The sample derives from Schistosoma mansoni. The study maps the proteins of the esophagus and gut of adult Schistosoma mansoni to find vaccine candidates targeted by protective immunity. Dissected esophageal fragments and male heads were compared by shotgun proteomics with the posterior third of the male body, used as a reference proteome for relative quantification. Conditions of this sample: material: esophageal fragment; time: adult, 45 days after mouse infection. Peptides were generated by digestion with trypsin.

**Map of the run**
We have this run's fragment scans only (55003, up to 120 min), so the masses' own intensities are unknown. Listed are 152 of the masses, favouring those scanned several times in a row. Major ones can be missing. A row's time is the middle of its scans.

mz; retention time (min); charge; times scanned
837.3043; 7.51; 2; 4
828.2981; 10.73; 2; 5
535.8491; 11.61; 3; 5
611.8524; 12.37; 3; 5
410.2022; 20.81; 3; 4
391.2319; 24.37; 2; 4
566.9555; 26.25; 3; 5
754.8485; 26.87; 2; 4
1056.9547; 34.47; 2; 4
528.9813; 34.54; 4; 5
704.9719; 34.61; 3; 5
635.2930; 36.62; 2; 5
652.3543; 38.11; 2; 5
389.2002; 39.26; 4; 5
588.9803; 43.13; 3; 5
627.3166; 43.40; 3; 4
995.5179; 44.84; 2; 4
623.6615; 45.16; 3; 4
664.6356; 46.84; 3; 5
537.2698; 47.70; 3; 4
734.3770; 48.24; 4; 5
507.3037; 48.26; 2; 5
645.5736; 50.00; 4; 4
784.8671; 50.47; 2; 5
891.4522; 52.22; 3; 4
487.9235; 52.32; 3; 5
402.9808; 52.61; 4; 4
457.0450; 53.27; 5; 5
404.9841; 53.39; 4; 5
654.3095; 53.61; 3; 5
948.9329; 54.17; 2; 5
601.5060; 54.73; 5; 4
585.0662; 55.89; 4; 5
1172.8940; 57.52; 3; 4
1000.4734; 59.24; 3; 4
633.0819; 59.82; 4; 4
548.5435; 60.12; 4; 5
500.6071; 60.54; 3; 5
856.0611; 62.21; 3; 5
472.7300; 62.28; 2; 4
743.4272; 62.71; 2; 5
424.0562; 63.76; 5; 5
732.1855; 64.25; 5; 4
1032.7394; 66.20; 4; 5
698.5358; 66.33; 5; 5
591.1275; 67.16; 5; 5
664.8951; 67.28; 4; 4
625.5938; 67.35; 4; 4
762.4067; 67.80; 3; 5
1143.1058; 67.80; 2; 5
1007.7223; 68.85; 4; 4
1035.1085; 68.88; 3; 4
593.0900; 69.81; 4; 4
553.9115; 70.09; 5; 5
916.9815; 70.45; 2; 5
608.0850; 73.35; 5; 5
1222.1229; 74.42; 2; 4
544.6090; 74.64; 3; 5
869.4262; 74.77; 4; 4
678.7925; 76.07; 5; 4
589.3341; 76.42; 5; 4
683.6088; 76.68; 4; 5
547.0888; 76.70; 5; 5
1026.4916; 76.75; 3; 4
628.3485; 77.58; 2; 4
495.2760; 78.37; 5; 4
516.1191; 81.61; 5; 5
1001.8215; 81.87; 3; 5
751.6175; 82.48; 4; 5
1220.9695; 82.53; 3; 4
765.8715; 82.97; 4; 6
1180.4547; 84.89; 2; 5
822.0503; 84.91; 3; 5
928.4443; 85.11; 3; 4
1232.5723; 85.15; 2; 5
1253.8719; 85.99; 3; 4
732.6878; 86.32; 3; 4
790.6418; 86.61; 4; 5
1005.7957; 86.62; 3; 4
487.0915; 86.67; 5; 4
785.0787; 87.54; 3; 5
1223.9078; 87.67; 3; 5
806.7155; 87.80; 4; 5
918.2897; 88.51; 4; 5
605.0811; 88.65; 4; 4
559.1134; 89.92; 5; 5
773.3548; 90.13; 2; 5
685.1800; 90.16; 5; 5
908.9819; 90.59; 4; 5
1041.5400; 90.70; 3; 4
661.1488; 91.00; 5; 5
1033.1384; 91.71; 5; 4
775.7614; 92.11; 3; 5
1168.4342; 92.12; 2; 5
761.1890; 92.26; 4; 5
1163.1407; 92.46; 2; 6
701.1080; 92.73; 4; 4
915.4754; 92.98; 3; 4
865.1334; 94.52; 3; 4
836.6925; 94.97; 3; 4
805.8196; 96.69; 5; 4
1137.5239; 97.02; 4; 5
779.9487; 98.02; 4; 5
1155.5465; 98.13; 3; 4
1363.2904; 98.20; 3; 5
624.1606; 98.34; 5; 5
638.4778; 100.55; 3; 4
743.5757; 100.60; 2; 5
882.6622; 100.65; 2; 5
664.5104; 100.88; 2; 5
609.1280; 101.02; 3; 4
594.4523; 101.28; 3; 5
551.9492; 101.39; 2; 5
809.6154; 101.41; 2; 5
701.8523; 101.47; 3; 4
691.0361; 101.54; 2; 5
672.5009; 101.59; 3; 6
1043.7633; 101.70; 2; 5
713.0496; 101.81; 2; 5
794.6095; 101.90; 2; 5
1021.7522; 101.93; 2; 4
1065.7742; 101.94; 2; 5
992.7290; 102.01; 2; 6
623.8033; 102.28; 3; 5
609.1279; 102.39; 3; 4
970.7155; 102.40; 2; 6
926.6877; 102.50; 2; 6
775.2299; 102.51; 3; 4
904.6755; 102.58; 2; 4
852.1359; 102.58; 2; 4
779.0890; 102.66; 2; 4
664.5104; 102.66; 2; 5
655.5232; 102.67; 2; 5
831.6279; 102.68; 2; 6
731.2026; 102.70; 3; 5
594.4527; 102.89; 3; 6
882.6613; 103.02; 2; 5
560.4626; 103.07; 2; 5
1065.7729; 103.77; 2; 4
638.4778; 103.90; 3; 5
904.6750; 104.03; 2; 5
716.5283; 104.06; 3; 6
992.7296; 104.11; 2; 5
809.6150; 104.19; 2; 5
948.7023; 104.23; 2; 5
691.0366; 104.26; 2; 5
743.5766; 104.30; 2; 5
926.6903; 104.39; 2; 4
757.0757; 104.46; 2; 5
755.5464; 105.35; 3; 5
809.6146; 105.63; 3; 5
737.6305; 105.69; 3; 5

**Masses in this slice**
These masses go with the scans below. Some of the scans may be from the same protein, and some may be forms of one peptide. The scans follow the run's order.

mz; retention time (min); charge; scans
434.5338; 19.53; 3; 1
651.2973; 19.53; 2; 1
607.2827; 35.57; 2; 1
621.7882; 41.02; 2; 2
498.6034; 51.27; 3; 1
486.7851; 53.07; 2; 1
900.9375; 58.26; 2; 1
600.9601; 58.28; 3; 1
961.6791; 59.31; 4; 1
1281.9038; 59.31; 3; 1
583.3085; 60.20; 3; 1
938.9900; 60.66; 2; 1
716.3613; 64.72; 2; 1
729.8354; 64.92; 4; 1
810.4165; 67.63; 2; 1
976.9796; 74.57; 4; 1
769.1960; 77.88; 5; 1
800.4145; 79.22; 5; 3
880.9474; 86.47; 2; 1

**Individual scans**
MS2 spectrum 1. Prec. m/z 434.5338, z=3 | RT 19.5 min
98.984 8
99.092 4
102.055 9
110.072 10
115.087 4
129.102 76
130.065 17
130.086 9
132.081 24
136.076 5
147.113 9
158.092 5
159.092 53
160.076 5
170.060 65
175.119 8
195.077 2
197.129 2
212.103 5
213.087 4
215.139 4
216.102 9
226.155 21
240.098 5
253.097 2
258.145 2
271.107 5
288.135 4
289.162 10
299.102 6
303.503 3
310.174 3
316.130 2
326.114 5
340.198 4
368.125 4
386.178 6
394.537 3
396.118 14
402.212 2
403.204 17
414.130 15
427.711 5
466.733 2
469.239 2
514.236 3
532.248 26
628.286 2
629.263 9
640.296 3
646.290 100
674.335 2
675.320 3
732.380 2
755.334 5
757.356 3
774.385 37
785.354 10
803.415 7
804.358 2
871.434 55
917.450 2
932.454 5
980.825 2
Candidates, best first:
  WEDPKNENGGR [0.99]
Protein: Putative eukaryotic translation initiation factor 4e (G4VCF5)
Annotated peaks: Imm-E at 102.055, y1-NH3 at 158.092, Imm-W at 159.092, y1 at 175.119, internal-DP at 213.087, internal-PK at 226.155, a2 at 288.135, y3 at 289.162, b2 at 316.130, internal-PKN at 340.198, y4-NH3 at 386.178, y4 at 403.204, y8-NH3++ at 427.711, internal-PKNE at 469.239, y5-H2O at 514.236, y5 at 532.248, y6-H2O at 628.286, y6-NH3 at 629.263, y6 at 646.290, y7-NH3 at 757.356, y7 at 774.385, y8 at 871.434

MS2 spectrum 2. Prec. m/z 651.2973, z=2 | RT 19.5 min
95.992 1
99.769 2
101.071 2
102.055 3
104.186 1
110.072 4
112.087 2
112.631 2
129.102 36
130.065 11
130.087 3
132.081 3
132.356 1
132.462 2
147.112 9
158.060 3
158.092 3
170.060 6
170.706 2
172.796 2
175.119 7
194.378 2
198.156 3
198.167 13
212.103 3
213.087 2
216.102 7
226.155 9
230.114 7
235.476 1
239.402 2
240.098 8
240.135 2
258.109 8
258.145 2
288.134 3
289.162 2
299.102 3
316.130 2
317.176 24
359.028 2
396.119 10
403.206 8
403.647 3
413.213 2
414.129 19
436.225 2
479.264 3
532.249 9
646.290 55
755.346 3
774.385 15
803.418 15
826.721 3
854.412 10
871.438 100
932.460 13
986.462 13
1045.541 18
The same neutral mass as scan 1, in a different charge state and at about the same time. Shared peaks include that scan's b2, y1, y3, y4, y5, y6, y7 and y8.
Candidates, best first:
  WEDPKNENGGR [0.99]
Protein: Putative eukaryotic translation initiation factor 4e (G4VCF5)
Annotated peaks: Imm-E at 102.055, Imm-R-NH3 at 112.087, y1-NH3 at 158.092, y1 at 175.119, internal-DP at 213.087, internal-PK at 226.155, a2 at 288.134, y3 at 289.162, b2 at 316.130, y4 at 403.206, y8++ at 436.225, y5 at 532.249, y6 at 646.290, y7 at 774.385, y8-NH3 at 854.412, y8 at 871.438, y9 at 986.462
Apparently also in the isolation window: QELEAYRHEK, 2+, precursor 651.83. Ions: y1 at 147.112, b2 at 258.109, y3 at 413.213, y6 at 803.418, y7 at 932.460, y8 at 1045.541

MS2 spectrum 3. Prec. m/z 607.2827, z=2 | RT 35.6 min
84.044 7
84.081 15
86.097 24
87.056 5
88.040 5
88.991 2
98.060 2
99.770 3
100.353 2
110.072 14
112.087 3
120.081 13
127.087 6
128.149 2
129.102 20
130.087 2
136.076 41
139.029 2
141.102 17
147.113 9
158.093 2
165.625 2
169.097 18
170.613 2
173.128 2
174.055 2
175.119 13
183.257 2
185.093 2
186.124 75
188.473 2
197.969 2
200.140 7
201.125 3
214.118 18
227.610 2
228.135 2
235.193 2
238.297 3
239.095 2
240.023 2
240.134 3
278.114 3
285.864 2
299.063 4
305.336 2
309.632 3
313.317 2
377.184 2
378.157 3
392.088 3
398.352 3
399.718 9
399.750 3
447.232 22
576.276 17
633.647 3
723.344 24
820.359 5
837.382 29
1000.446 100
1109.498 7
Candidates, best first:
  NVYNFESANR [0.99]
Protein: non-specific serine/threonine protein kinase (A0A3Q0KCJ4)
Annotated peaks: Imm-E-H2O at 84.044, a1 at 87.056, Imm-R-NH3 at 112.087, Imm-F at 120.081, Imm-Y at 136.076, y1-NH3 at 158.093, y1 at 175.119, a2 at 186.124, b2 at 214.118, internal-YN at 278.114, b3 at 377.184, y4 at 447.232, y5 at 576.276, y6 at 723.344, y7-NH3 at 820.359, y7 at 837.382, y8 at 1000.446

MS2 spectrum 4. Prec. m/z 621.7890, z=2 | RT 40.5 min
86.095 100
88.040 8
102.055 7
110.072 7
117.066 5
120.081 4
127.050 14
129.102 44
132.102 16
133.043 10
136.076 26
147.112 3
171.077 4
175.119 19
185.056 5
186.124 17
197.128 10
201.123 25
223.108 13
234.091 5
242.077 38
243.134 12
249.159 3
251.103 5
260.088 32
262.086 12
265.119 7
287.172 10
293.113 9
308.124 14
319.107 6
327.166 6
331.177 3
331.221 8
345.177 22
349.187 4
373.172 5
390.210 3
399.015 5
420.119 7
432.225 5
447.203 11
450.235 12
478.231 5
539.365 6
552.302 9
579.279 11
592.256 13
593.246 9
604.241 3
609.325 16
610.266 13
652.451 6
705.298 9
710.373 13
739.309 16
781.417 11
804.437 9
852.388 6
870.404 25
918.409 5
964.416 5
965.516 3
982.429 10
Candidates, best first:
  GSDIC[Carbamidomethyl]TGKYEI [0.99]
Protein: Putative eukaryotic translation initiation factor 4e (G4VCF5)
Annotated peaks: Imm-L/I at 86.095, Imm-D at 88.040, Imm-E at 102.055, a2 at 117.066, b2-H2O at 127.050, y1 at 132.102, Imm-C(cam) at 133.043, Imm-Y at 136.076, internal-GK at 186.124, internal-C[Carbamidomethyl]T-CO at 234.091, b3-H2O at 242.077, y2-H2O at 243.134, b3 at 260.088, internal-C[Carbamidomethyl]T at 262.086, internal-YE-CO at 265.119, internal-TGK at 287.172, internal-YE at 293.113, internal-C[Carbamidomethyl]TG at 319.107, a4 at 345.177, internal-GKY at 349.187, b4 at 373.172, internal-C[Carbamidomethyl]TGK at 447.203, internal-TGKY at 450.235, internal-GKYE at 478.231, y4 at 552.302, y5 at 609.325, y6 at 710.373, y7-H2O at 852.388, y7 at 870.404, b9-H2O at 964.416, b9 at 982.429

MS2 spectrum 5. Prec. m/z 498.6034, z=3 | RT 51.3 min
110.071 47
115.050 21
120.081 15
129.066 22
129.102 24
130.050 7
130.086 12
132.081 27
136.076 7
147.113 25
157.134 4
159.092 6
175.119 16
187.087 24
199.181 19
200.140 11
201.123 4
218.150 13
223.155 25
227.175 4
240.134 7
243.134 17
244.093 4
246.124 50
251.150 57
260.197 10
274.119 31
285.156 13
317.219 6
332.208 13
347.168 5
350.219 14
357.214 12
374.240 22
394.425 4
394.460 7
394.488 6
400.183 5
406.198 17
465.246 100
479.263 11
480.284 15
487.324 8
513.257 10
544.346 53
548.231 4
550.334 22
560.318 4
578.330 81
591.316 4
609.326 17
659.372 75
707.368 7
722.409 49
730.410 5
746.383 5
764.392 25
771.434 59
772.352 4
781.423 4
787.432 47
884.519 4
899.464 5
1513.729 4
Candidates, best first:
  HLVDLEGADGLNLK [0.99]
Protein: Uncharacterized protein (A0A5K4FB47)
Annotated peaks: Imm-H at 110.071, internal-GA at 129.066, y1-H2O at 129.102, y1-NH3 at 130.086, y1 at 147.113, a2 at 223.155, internal-LE at 243.134, internal-GAD at 244.093, b2 at 251.150, y2 at 260.197, internal-GLN at 285.156, b3-H2O at 332.208, b3 at 350.219, y3-NH3 at 357.214, y3 at 374.240, internal-DGLN at 400.183, b4 at 465.246, y4 at 487.324, y5 at 544.346, a5 at 550.334, b5-H2O at 560.318, b5 at 578.330, y6 at 659.372, b6 at 707.368, y7 at 730.410, b7-H2O at 746.383, b7 at 764.392, y8 at 787.432
Apparently also in the isolation window: SWIEYVAK, 2+, precursor 498.26. Ions: y2 at 218.150, b2 at 274.119, y3 at 317.219, y4 at 480.284, y5 at 609.326, y6 at 722.409

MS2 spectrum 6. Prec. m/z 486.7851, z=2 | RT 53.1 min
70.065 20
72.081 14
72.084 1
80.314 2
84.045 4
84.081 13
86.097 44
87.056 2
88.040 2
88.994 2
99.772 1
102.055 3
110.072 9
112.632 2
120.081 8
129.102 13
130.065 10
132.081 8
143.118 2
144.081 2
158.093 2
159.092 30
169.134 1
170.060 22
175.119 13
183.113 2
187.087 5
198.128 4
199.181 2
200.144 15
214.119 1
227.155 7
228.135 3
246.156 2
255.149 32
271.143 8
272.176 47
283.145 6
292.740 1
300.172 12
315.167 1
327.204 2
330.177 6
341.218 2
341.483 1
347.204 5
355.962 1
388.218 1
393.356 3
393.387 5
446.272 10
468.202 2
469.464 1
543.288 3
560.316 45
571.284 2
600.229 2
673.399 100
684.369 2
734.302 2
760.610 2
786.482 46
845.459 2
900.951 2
Candidates, best first:
  WLINVTAR [0.99]
Protein: Putative eukaryotic translation initiation factor 4e (G4VCF5)
Annotated peaks: Imm-V at 72.081, Imm-L/I at 86.097, Imm-N at 87.056, y1-NH3 at 158.093, Imm-W at 159.092, y1 at 175.119, internal-NV at 214.119, internal-IN at 228.135, y2 at 246.156, a2 at 272.176, b2 at 300.172, internal-NVT at 315.167, internal-INV at 327.204, y3-NH3 at 330.177, internal-LIN at 341.218, y3 at 347.204, y4 at 446.272, y5-NH3 at 543.288, y5 at 560.316, y6 at 673.399, y7 at 786.482

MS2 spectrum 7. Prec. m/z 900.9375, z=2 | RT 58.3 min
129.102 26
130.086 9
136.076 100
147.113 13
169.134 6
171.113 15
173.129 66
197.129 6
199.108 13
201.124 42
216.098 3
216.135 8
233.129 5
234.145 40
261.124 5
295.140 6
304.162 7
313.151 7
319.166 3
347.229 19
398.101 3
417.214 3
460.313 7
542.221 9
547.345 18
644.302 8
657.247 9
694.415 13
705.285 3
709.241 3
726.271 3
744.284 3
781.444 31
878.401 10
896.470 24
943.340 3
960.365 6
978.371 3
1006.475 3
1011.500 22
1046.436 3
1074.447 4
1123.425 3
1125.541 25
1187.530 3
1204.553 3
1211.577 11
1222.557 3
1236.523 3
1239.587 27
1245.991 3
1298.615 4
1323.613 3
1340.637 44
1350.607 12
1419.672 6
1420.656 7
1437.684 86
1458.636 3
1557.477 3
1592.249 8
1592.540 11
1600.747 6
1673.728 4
Candidates, best first:
  SIYPTNNDDSFSLLSK [0.99]
Protein: Uncharacterized protein (A0A5K4FB47)
Annotated peaks: y1-H2O at 129.102, y1-NH3 at 130.086, Imm-Y at 136.076, y1 at 147.113, internal-PT-CO at 171.113, a2 at 173.129, internal-PT at 199.108, b2 at 201.124, internal-TN at 216.098, y2-H2O at 216.135, internal-YP-CO at 233.129, y2 at 234.145, internal-YP at 261.124, internal-PTN-H2O at 295.140, internal-PTN at 313.151, y3 at 347.229, y4 at 460.313, internal-PTNND at 542.221, y5 at 547.345, internal-PTNNDD at 657.247, y6 at 694.415, y7 at 781.444, y8 at 896.470, y9 at 1011.500, y10 at 1125.541, y11-NH3 at 1222.557, b11-H2O at 1236.523, y11 at 1239.587, y12-NH3 at 1323.613, y12 at 1340.637, y13-H2O at 1419.672, y13-NH3 at 1420.656, y13 at 1437.684, y14 at 1600.747
Apparently also in the isolation window: KVSC[Carbamidomethyl]PVIGGHSGITILPVISQC[Carbamidomethyl]SPHVSFPQDER, 4+, precursor 901.21. Ions: y2 at 304.162, y5 at 644.302, y7 at 878.401, y10 at 1211.577, y11 at 1298.615, y12 at 1458.636, y14 at 1673.728

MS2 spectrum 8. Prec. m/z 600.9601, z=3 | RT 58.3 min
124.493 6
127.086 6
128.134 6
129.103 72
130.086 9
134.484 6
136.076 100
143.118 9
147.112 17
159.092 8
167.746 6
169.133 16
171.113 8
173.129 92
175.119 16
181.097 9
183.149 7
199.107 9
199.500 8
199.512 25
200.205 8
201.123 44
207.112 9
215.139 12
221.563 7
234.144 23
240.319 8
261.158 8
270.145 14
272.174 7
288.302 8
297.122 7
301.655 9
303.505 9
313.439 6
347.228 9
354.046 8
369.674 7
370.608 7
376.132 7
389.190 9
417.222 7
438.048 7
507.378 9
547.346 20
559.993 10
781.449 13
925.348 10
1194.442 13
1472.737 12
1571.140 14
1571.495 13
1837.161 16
The same neutral mass as scan 7, in a different charge state and at about the same time. Recurring here: scan 7's b2, y1, y2, y3, y5 and y7.
Candidates, best first:
  SIYPTNNDDSFSLLSK [0.90]
Protein: Uncharacterized protein (A0A5K4FB47)
Annotated peaks: y1-H2O at 129.103, y1-NH3 at 130.086, Imm-Y at 136.076, y1 at 147.112, internal-PT-CO at 171.113, a2 at 173.129, internal-PT-H2O at 181.097, internal-PT at 199.107, b2 at 201.123, y2 at 234.144, y3 at 347.228, y5 at 547.346, y7 at 781.449

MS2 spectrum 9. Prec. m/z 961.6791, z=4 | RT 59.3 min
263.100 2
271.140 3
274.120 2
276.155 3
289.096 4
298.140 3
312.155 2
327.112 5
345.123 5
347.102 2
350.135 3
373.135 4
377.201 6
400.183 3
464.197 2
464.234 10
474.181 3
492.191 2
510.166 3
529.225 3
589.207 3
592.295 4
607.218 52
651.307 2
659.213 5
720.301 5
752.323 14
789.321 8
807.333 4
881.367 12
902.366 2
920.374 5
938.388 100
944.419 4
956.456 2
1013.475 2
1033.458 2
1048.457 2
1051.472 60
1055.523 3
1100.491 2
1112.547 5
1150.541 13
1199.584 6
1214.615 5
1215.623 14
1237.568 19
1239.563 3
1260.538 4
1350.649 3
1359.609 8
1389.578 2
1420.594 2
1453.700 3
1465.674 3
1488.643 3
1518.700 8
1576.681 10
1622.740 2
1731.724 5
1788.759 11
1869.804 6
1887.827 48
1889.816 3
Candidates, best first:
  GVNEEC[Carbamidomethyl]SGPGLHPQNPDVPC[Carbamidomethyl]SFDLSVLGEC[Carbamidomethyl]QSTEK [0.99]
Protein: Sodium/potassium-transporting ATPase subunit beta (A0A5K4FAC5)
Annotated peaks: b3 at 271.140, y2 at 276.155, internal-C[Carbamidomethyl]Q at 289.096, internal-PDV at 312.155, internal-PC[Carbamidomethyl]S-H2O at 327.112, internal-PC[Carbamidomethyl]S at 345.123, internal-GEC[Carbamidomethyl] at 347.102, internal-SFD at 350.135, internal-NEE at 373.135, y3 at 377.201, b4 at 400.183, y4 at 464.234, internal-PC[Carbamidomethyl]SF at 492.191, internal-C[Carbamidomethyl]SFD at 510.166, b5 at 529.225, y5 at 592.295, internal-PC[Carbamidomethyl]SFD at 607.218, internal-PQNPDV at 651.307, internal-PC[Carbamidomethyl]SFDL at 720.301, y6 at 752.323, y7 at 881.367, y8-H2O at 920.374, y8 at 938.388, b18++ at 944.419, y9-H2O at 1033.458, y9 at 1051.472, y10 at 1150.541, y11 at 1237.568, y12 at 1350.649, y13 at 1465.674, b15 at 1576.681, b17 at 1788.759, b18-H2O at 1869.804, b18 at 1887.827

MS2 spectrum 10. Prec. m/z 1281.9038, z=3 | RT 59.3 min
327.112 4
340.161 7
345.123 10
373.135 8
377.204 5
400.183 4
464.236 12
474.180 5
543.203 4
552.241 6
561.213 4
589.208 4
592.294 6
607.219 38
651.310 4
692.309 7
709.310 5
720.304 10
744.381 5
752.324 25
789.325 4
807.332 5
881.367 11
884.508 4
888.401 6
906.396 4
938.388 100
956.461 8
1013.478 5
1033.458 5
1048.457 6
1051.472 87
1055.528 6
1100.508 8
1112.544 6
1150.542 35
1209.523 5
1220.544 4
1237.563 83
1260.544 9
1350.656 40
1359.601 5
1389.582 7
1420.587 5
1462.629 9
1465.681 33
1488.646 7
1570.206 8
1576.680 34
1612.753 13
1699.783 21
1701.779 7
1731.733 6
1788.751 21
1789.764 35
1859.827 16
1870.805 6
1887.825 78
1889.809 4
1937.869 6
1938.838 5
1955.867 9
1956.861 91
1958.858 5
Same neutral mass as scan 9, in a different charge state and at about the same time. Recurring here: scan 9's y6, y7, y8, y9, y10, y11, y12 and y13.
Candidates, best first:
  GVNEEC[Carbamidomethyl]SGPGLHPQNPDVPC[Carbamidomethyl]SFDLSVLGEC[Carbamidomethyl]QSTEK [0.99]
Protein: Sodium/potassium-transporting ATPase subunit beta (A0A5K4FAC5)
Annotated peaks: internal-PC[Carbamidomethyl]S-H2O at 327.112, internal-PQN at 340.161, internal-PC[Carbamidomethyl]S at 345.123, internal-NEE at 373.135, y3 at 377.204, b4 at 400.183, y4 at 464.236, internal-PQNPD at 552.241, y5 at 592.294, internal-PC[Carbamidomethyl]SFD at 607.219, internal-PQNPDV at 651.310, internal-PC[Carbamidomethyl]SFDL at 720.304, y6 at 752.324, y7 at 881.367, y8 at 938.388, y9-H2O at 1033.458, y9 at 1051.472, y10 at 1150.542, y11-NH3 at 1220.544, y11 at 1237.563, y12 at 1350.656, b14 at 1462.629, y13 at 1465.681, b15 at 1576.680, y14 at 1612.753, y15 at 1699.783, b17 at 1788.751, b17 M+1 at 1789.764, y16 at 1859.827, b18-NH3 at 1870.805, b18 at 1887.825, y17 at 1956.861

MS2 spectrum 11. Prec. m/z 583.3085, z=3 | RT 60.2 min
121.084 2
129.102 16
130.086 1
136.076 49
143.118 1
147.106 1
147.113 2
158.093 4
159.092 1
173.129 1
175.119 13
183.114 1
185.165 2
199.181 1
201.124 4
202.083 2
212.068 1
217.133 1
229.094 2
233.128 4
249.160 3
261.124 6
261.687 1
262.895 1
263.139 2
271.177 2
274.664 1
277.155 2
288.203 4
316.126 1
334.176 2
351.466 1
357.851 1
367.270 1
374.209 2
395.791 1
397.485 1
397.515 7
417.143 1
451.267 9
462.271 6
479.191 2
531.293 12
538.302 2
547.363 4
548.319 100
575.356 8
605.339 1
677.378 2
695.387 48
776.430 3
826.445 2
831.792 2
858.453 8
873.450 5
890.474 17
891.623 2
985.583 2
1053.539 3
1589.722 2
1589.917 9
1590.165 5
Candidates, best first:
  KYGIISNNYFPYLR [0.99]
Protein: Sodium/potassium-transporting ATPase subunit beta (A0A5K4FAC5)
Annotated peaks: Imm-Y at 136.076, y1-NH3 at 158.093, internal-IS-CO at 173.129, y1 at 175.119, internal-IS-H2O at 183.114, internal-IS at 201.124, internal-SN at 202.083, internal-NN at 229.094, internal-PY-CO at 233.128, internal-YL-CO at 249.160, internal-PY at 261.124, y2-NH3 at 271.177, y4++ at 274.664, internal-YL at 277.155, y2 at 288.203, internal-SNN at 316.126, internal-YGI at 334.176, internal-PYL at 374.209, y3 at 451.267, b4 at 462.271, internal-SNNY at 479.191, y4-NH3 at 531.293, a5 at 547.363, y4 at 548.319, b5 at 575.356, y5 at 695.387, b7 at 776.430, y6 at 858.453, b8-NH3 at 873.450, b8 at 890.474, b9 at 1053.539

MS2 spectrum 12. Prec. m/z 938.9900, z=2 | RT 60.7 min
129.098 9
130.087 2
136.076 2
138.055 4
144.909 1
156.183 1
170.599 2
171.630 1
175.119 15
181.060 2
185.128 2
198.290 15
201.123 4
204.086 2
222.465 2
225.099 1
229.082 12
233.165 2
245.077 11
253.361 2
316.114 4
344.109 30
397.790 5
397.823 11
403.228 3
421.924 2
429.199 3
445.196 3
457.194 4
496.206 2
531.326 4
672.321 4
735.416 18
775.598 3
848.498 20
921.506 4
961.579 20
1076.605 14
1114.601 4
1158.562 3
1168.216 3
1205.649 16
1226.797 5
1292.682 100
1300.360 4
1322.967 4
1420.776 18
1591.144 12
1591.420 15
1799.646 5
Candidates, best first:
  [Acetyl]-GEDLKSEDILGFKLDR [0.99]
Protein: MICOS complex subunit MIC10 (c797_g1_i1, A0A146MHV0)
Annotated peaks: y1 at 175.119, b2 at 229.082, internal-ED at 245.077, a3 at 316.114, b3 at 344.109, y3 at 403.228, a4 at 429.199, b4 at 457.194, y4 at 531.326, b6 at 672.321, y6 at 735.416, y7 at 848.498, y8 at 961.579, y9 at 1076.605, y10 at 1205.649, y11 at 1292.682, y12 at 1420.776

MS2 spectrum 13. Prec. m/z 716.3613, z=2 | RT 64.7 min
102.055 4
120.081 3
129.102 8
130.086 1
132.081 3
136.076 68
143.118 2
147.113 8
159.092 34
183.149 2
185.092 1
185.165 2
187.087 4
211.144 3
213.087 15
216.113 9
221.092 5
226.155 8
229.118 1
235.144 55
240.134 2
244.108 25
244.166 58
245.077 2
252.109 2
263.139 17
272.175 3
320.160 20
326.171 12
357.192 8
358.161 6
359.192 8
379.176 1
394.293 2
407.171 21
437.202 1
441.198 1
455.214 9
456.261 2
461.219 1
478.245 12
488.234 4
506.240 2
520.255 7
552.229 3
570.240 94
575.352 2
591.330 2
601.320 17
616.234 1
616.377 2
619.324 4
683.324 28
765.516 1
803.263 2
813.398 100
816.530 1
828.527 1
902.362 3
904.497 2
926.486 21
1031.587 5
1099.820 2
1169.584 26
Candidates, best first:
  VYGWLPDLEDPK [0.99]
Protein: Sodium/potassium-transporting ATPase subunit beta (A0A5K4FAC5)
Annotated peaks: Imm-E at 102.055, y1-H2O at 129.102, y1-NH3 at 130.086, Imm-Y at 136.076, y1 at 147.113, Imm-W at 159.092, internal-LP-CO at 183.149, internal-PD-CO at 185.092, internal-LP at 211.144, internal-PD at 213.087, internal-GW-CO at 216.113, internal-YG at 221.092, y2-H2O at 226.155, internal-DL at 229.118, a2 at 235.144, internal-GW at 244.108, y2 at 244.166, internal-ED at 245.077, b2 at 263.139, b3 at 320.160, internal-LPD at 326.171, internal-GWL at 357.192, internal-DLE at 358.161, y3 at 359.192, internal-YGW at 407.171, internal-PDLE at 455.214, a4 at 478.245, y4 at 488.234, b4 at 506.240, internal-YGWL at 520.255, internal-PDLED at 570.240, a5 at 591.330, y5 at 601.320, b5 at 619.324, y7 at 813.398, y8 at 926.486, y10 at 1169.584

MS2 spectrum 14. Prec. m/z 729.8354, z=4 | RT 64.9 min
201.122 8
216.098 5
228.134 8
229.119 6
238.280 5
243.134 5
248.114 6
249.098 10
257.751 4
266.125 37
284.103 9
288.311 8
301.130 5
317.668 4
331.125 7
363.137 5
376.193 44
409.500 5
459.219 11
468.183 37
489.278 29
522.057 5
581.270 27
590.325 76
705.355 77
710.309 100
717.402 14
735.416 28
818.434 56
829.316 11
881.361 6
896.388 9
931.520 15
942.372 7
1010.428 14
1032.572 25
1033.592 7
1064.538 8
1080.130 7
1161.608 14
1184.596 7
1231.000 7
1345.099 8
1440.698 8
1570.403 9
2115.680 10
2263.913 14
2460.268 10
Candidates, best first:
  HQSDIEWNFSNMEHETIIDTLSNR [0.99]
Protein: Uncharacterized protein (A0A5K4FB47)
Annotated peaks: internal-LS at 201.122, internal-QS at 216.098, internal-DI at 229.119, internal-IE at 243.134, b2-H2O at 248.114, b2-NH3 at 249.098, b2 at 266.125, internal-WN at 301.130, internal-QSD at 331.125, y3 at 376.193, b4 at 468.183, y4 at 489.278, b5 at 581.270, y5 at 590.325, y6 at 705.355, b6 at 710.309, y7 at 818.434, b7 at 896.388, y8 at 931.520, b8 at 1010.428, y9 at 1032.572, y10 at 1161.608

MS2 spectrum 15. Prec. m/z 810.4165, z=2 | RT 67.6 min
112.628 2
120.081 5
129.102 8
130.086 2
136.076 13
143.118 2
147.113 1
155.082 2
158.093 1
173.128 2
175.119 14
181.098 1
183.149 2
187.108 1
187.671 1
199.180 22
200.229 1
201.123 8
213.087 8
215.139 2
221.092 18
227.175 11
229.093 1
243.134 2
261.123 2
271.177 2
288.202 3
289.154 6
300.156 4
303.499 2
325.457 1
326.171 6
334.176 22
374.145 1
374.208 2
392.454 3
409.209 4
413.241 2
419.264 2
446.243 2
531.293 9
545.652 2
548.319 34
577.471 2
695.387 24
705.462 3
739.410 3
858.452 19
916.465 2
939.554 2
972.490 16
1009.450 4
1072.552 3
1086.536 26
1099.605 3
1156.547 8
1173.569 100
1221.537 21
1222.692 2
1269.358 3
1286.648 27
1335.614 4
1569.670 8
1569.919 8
Compared with scan 11, the neutral mass is about 128.09 Da lighter. The peaks in common include scan 11's y1, y2, y4, y5 and y6.
Candidates, best first:
  YGIISNNYFPYLR [0.99]
Protein: Sodium/potassium-transporting ATPase subunit beta (A0A5K4FAC5)
Annotated peaks: Imm-F at 120.081, Imm-Y at 136.076, y1-NH3 at 158.093, internal-IS-CO at 173.128, y1 at 175.119, internal-II-CO at 199.180, internal-IS at 201.123, b2 at 221.092, internal-II at 227.175, internal-NN at 229.093, internal-PY at 261.123, y2-NH3 at 271.177, y2 at 288.202, b3 at 334.176, internal-PYL at 374.208, y4-NH3 at 531.293, y4 at 548.319, y5 at 695.387, y6 at 858.452, y7 at 972.490, y8 at 1086.536, y9-NH3 at 1156.547, y9 at 1173.569, y10 at 1286.648

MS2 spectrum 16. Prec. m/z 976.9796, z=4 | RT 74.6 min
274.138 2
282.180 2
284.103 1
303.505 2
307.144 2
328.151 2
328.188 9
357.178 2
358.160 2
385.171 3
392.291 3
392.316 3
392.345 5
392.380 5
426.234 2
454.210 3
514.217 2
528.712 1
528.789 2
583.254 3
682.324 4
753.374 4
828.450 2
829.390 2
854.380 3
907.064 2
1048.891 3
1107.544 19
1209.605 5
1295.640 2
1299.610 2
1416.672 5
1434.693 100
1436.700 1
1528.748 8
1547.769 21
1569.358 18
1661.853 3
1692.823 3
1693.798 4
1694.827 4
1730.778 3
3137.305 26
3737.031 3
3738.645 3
Candidates, best first:
  VDLESSVVNPAFDHVYATYHLLPETPSQLVEFC[Carbamidomethyl]K [0.60]
Protein: non-specific serine/threonine protein kinase (A0A3Q0KCJ4), if the peptide is right
Annotated peaks: internal-SSV at 274.138, y2 at 307.144, internal-PET at 328.151, b3 at 328.188, internal-DLE at 358.160, internal-PSQL at 426.234, y3 at 454.210, y4 at 583.254, y5 at 682.324, y9 at 1107.544, y12-H2O at 1416.672, y12 at 1434.693, y13 at 1547.769, b30++ at 1661.853

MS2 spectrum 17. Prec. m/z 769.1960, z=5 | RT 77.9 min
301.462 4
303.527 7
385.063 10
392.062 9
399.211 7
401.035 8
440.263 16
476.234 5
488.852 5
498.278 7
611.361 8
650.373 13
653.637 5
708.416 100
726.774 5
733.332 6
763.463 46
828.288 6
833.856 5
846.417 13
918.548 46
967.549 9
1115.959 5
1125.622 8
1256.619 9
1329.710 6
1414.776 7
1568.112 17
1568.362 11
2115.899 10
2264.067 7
Candidates, best first:
  RPWPLIFGTGFGLGM[Oxidation]GISNC[Carbamidomethyl]NNDFKQPLPLVSHR [0.90]
Protein: MICOS complex subunit MIC10 (c797_g1_i1, A0A146MHV0)
Annotated peaks: y3 at 399.211, y4 at 498.278, y5 at 611.361, b5 at 650.373, y6 at 708.416, b6 at 763.463, y8 at 918.548, b8 at 967.549, b10 at 1125.622, b12 at 1329.710

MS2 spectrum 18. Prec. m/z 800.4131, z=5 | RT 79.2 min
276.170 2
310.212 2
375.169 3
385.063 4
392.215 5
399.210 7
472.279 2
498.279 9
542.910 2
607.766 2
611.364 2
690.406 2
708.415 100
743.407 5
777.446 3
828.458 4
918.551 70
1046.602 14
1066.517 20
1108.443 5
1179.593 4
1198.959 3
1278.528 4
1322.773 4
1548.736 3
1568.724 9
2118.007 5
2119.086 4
Against scan 17, this peptide measures about 156.09 Da heavier. The peaks in common include that scan's y3, y4, y5, y6 and y8.
Candidates, best first:
  RRPWPLIFGTGFGLGM[Oxidation]GISNC[Carbamidomethyl]NNDFKQPLPLVSHR [0.60]
Protein: MICOS complex subunit MIC10 (c797_g1_i1, A0A146MHV0), if the peptide is right
Annotated peaks: internal-FK at 276.170, internal-PLV at 310.212, internal-GLGM[Oxidation] at 375.169, y3 at 399.210, y4 at 498.279, y5 at 611.364, y6-H2O at 690.406, y6 at 708.415, b13++ at 743.407, b15++ at 828.458, y8 at 918.551, y9 at 1046.602

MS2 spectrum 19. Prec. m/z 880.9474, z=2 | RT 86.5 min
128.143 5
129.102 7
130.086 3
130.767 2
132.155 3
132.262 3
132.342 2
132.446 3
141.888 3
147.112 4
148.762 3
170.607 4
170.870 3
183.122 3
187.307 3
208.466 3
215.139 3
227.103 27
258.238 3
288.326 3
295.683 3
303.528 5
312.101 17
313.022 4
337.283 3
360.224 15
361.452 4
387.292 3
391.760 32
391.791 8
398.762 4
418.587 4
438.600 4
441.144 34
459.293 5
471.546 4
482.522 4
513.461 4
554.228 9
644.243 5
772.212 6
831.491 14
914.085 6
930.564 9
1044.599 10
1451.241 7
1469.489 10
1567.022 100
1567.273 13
Candidates, best first:
  C[Pyro-carbamidomethyl]APELYNVASTLVNVK [0.70]
Protein: non-specific serine/threonine protein kinase (A0A3Q0KCJ4), if the peptide is right
Annotated peaks: y1-H2O at 129.102, y1-NH3 at 130.086, y1 at 147.112, b3 at 312.101, y3 at 360.224, b4 at 441.144, y4 at 459.293, b5 at 554.228, y8 at 831.491, y9 at 930.564, y10 at 1044.599

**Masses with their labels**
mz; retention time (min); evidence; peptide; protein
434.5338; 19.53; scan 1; WEDPKNENGGR; Putative eukaryotic translation initiation factor 4e (G4VCF5)
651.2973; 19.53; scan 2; WEDPKNENGGR; Putative eukaryotic translation initiation factor 4e (G4VCF5)
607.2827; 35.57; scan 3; NVYNFESANR; non-specific serine/threonine protein kinase (A0A3Q0KCJ4)
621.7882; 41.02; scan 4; GSDIC[Carbamidomethyl]TGKYEI; Putative eukaryotic translation initiation factor 4e (G4VCF5)
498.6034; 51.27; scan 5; HLVDLEGADGLNLK; Uncharacterized protein (A0A5K4FB47)
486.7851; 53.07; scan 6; WLINVTAR; Putative eukaryotic translation initiation factor 4e (G4VCF5)
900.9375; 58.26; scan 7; SIYPTNNDDSFSLLSK; Uncharacterized protein (A0A5K4FB47)
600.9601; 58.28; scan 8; SIYPTNNDDSFSLLSK; Uncharacterized protein (A0A5K4FB47)
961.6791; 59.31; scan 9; GVNEEC[Carbamidomethyl]SGPGLHPQNPDVPC[Carbamidomethyl]SFDLSVLGEC[Carbamidomethyl]QSTEK; Sodium/potassium-transporting ATPase subunit beta (A0A5K4FAC5)
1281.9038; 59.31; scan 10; GVNEEC[Carbamidomethyl]SGPGLHPQNPDVPC[Carbamidomethyl]SFDLSVLGEC[Carbamidomethyl]QSTEK; Sodium/potassium-transporting ATPase subunit beta (A0A5K4FAC5)
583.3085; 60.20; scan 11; KYGIISNNYFPYLR; Sodium/potassium-transporting ATPase subunit beta (A0A5K4FAC5)
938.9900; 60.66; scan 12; [Acetyl]-GEDLKSEDILGFKLDR; MICOS complex subunit MIC10 (A0A146MHV0)
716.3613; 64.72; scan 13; VYGWLPDLEDPK; Sodium/potassium-transporting ATPase subunit beta (A0A5K4FAC5)
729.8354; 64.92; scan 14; HQSDIEWNFSNMEHETIIDTLSNR; Uncharacterized protein (A0A5K4FB47)
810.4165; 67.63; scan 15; YGIISNNYFPYLR; Sodium/potassium-transporting ATPase subunit beta (A0A5K4FAC5)
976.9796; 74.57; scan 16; VDLESSVVNPAFDHVYATYHLLPETPSQLVEFC[Carbamidomethyl]K (uncertain); non-specific serine/threonine protein kinase (A0A3Q0KCJ4), if the peptide is right
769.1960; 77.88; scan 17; RPWPLIFGTGFGLGM[Oxidation]GISNC[Carbamidomethyl]NNDFKQPLPLVSHR; MICOS complex subunit MIC10 (A0A146MHV0)
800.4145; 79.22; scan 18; RRPWPLIFGTGFGLGM[Oxidation]GISNC[Carbamidomethyl]NNDFKQPLPLVSHR (uncertain); MICOS complex subunit MIC10 (A0A146MHV0), if the peptide is right
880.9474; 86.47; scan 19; C[Pyro-carbamidomethyl]APELYNVASTLVNVK (uncertain); non-specific serine/threonine protein kinase (A0A3Q0KCJ4), if the peptide is right

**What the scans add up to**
- Scans 1, 2, 4 and 6: 3 peptides of Putative eukaryotic translation initiation factor 4e (G4VCF5). These scans cover residues 89-107 and 193-203 of its 203 residues.
- Scans 5, 7, 8 and 14: 3 peptides of Uncharacterized protein (A0A5K4FB47). These scans cover residues 87-100, 154-169 and 173-196 of its 236 residues.
- Scans 9, 10, 11, 13 and 15: 4 peptides of Sodium/potassium-transporting ATPase subunit beta (A0A5K4FAC5). These scans cover residues 124-158, 174-185 and 221-234 of its 285 residues.
- Scans 12 and 17: 2 peptides of MICOS complex subunit MIC10 (c797_g1_i1, A0A146MHV0). These scans cover residues 2-17 and 44-77 of its 91 residues. Scan 18 may belong here too.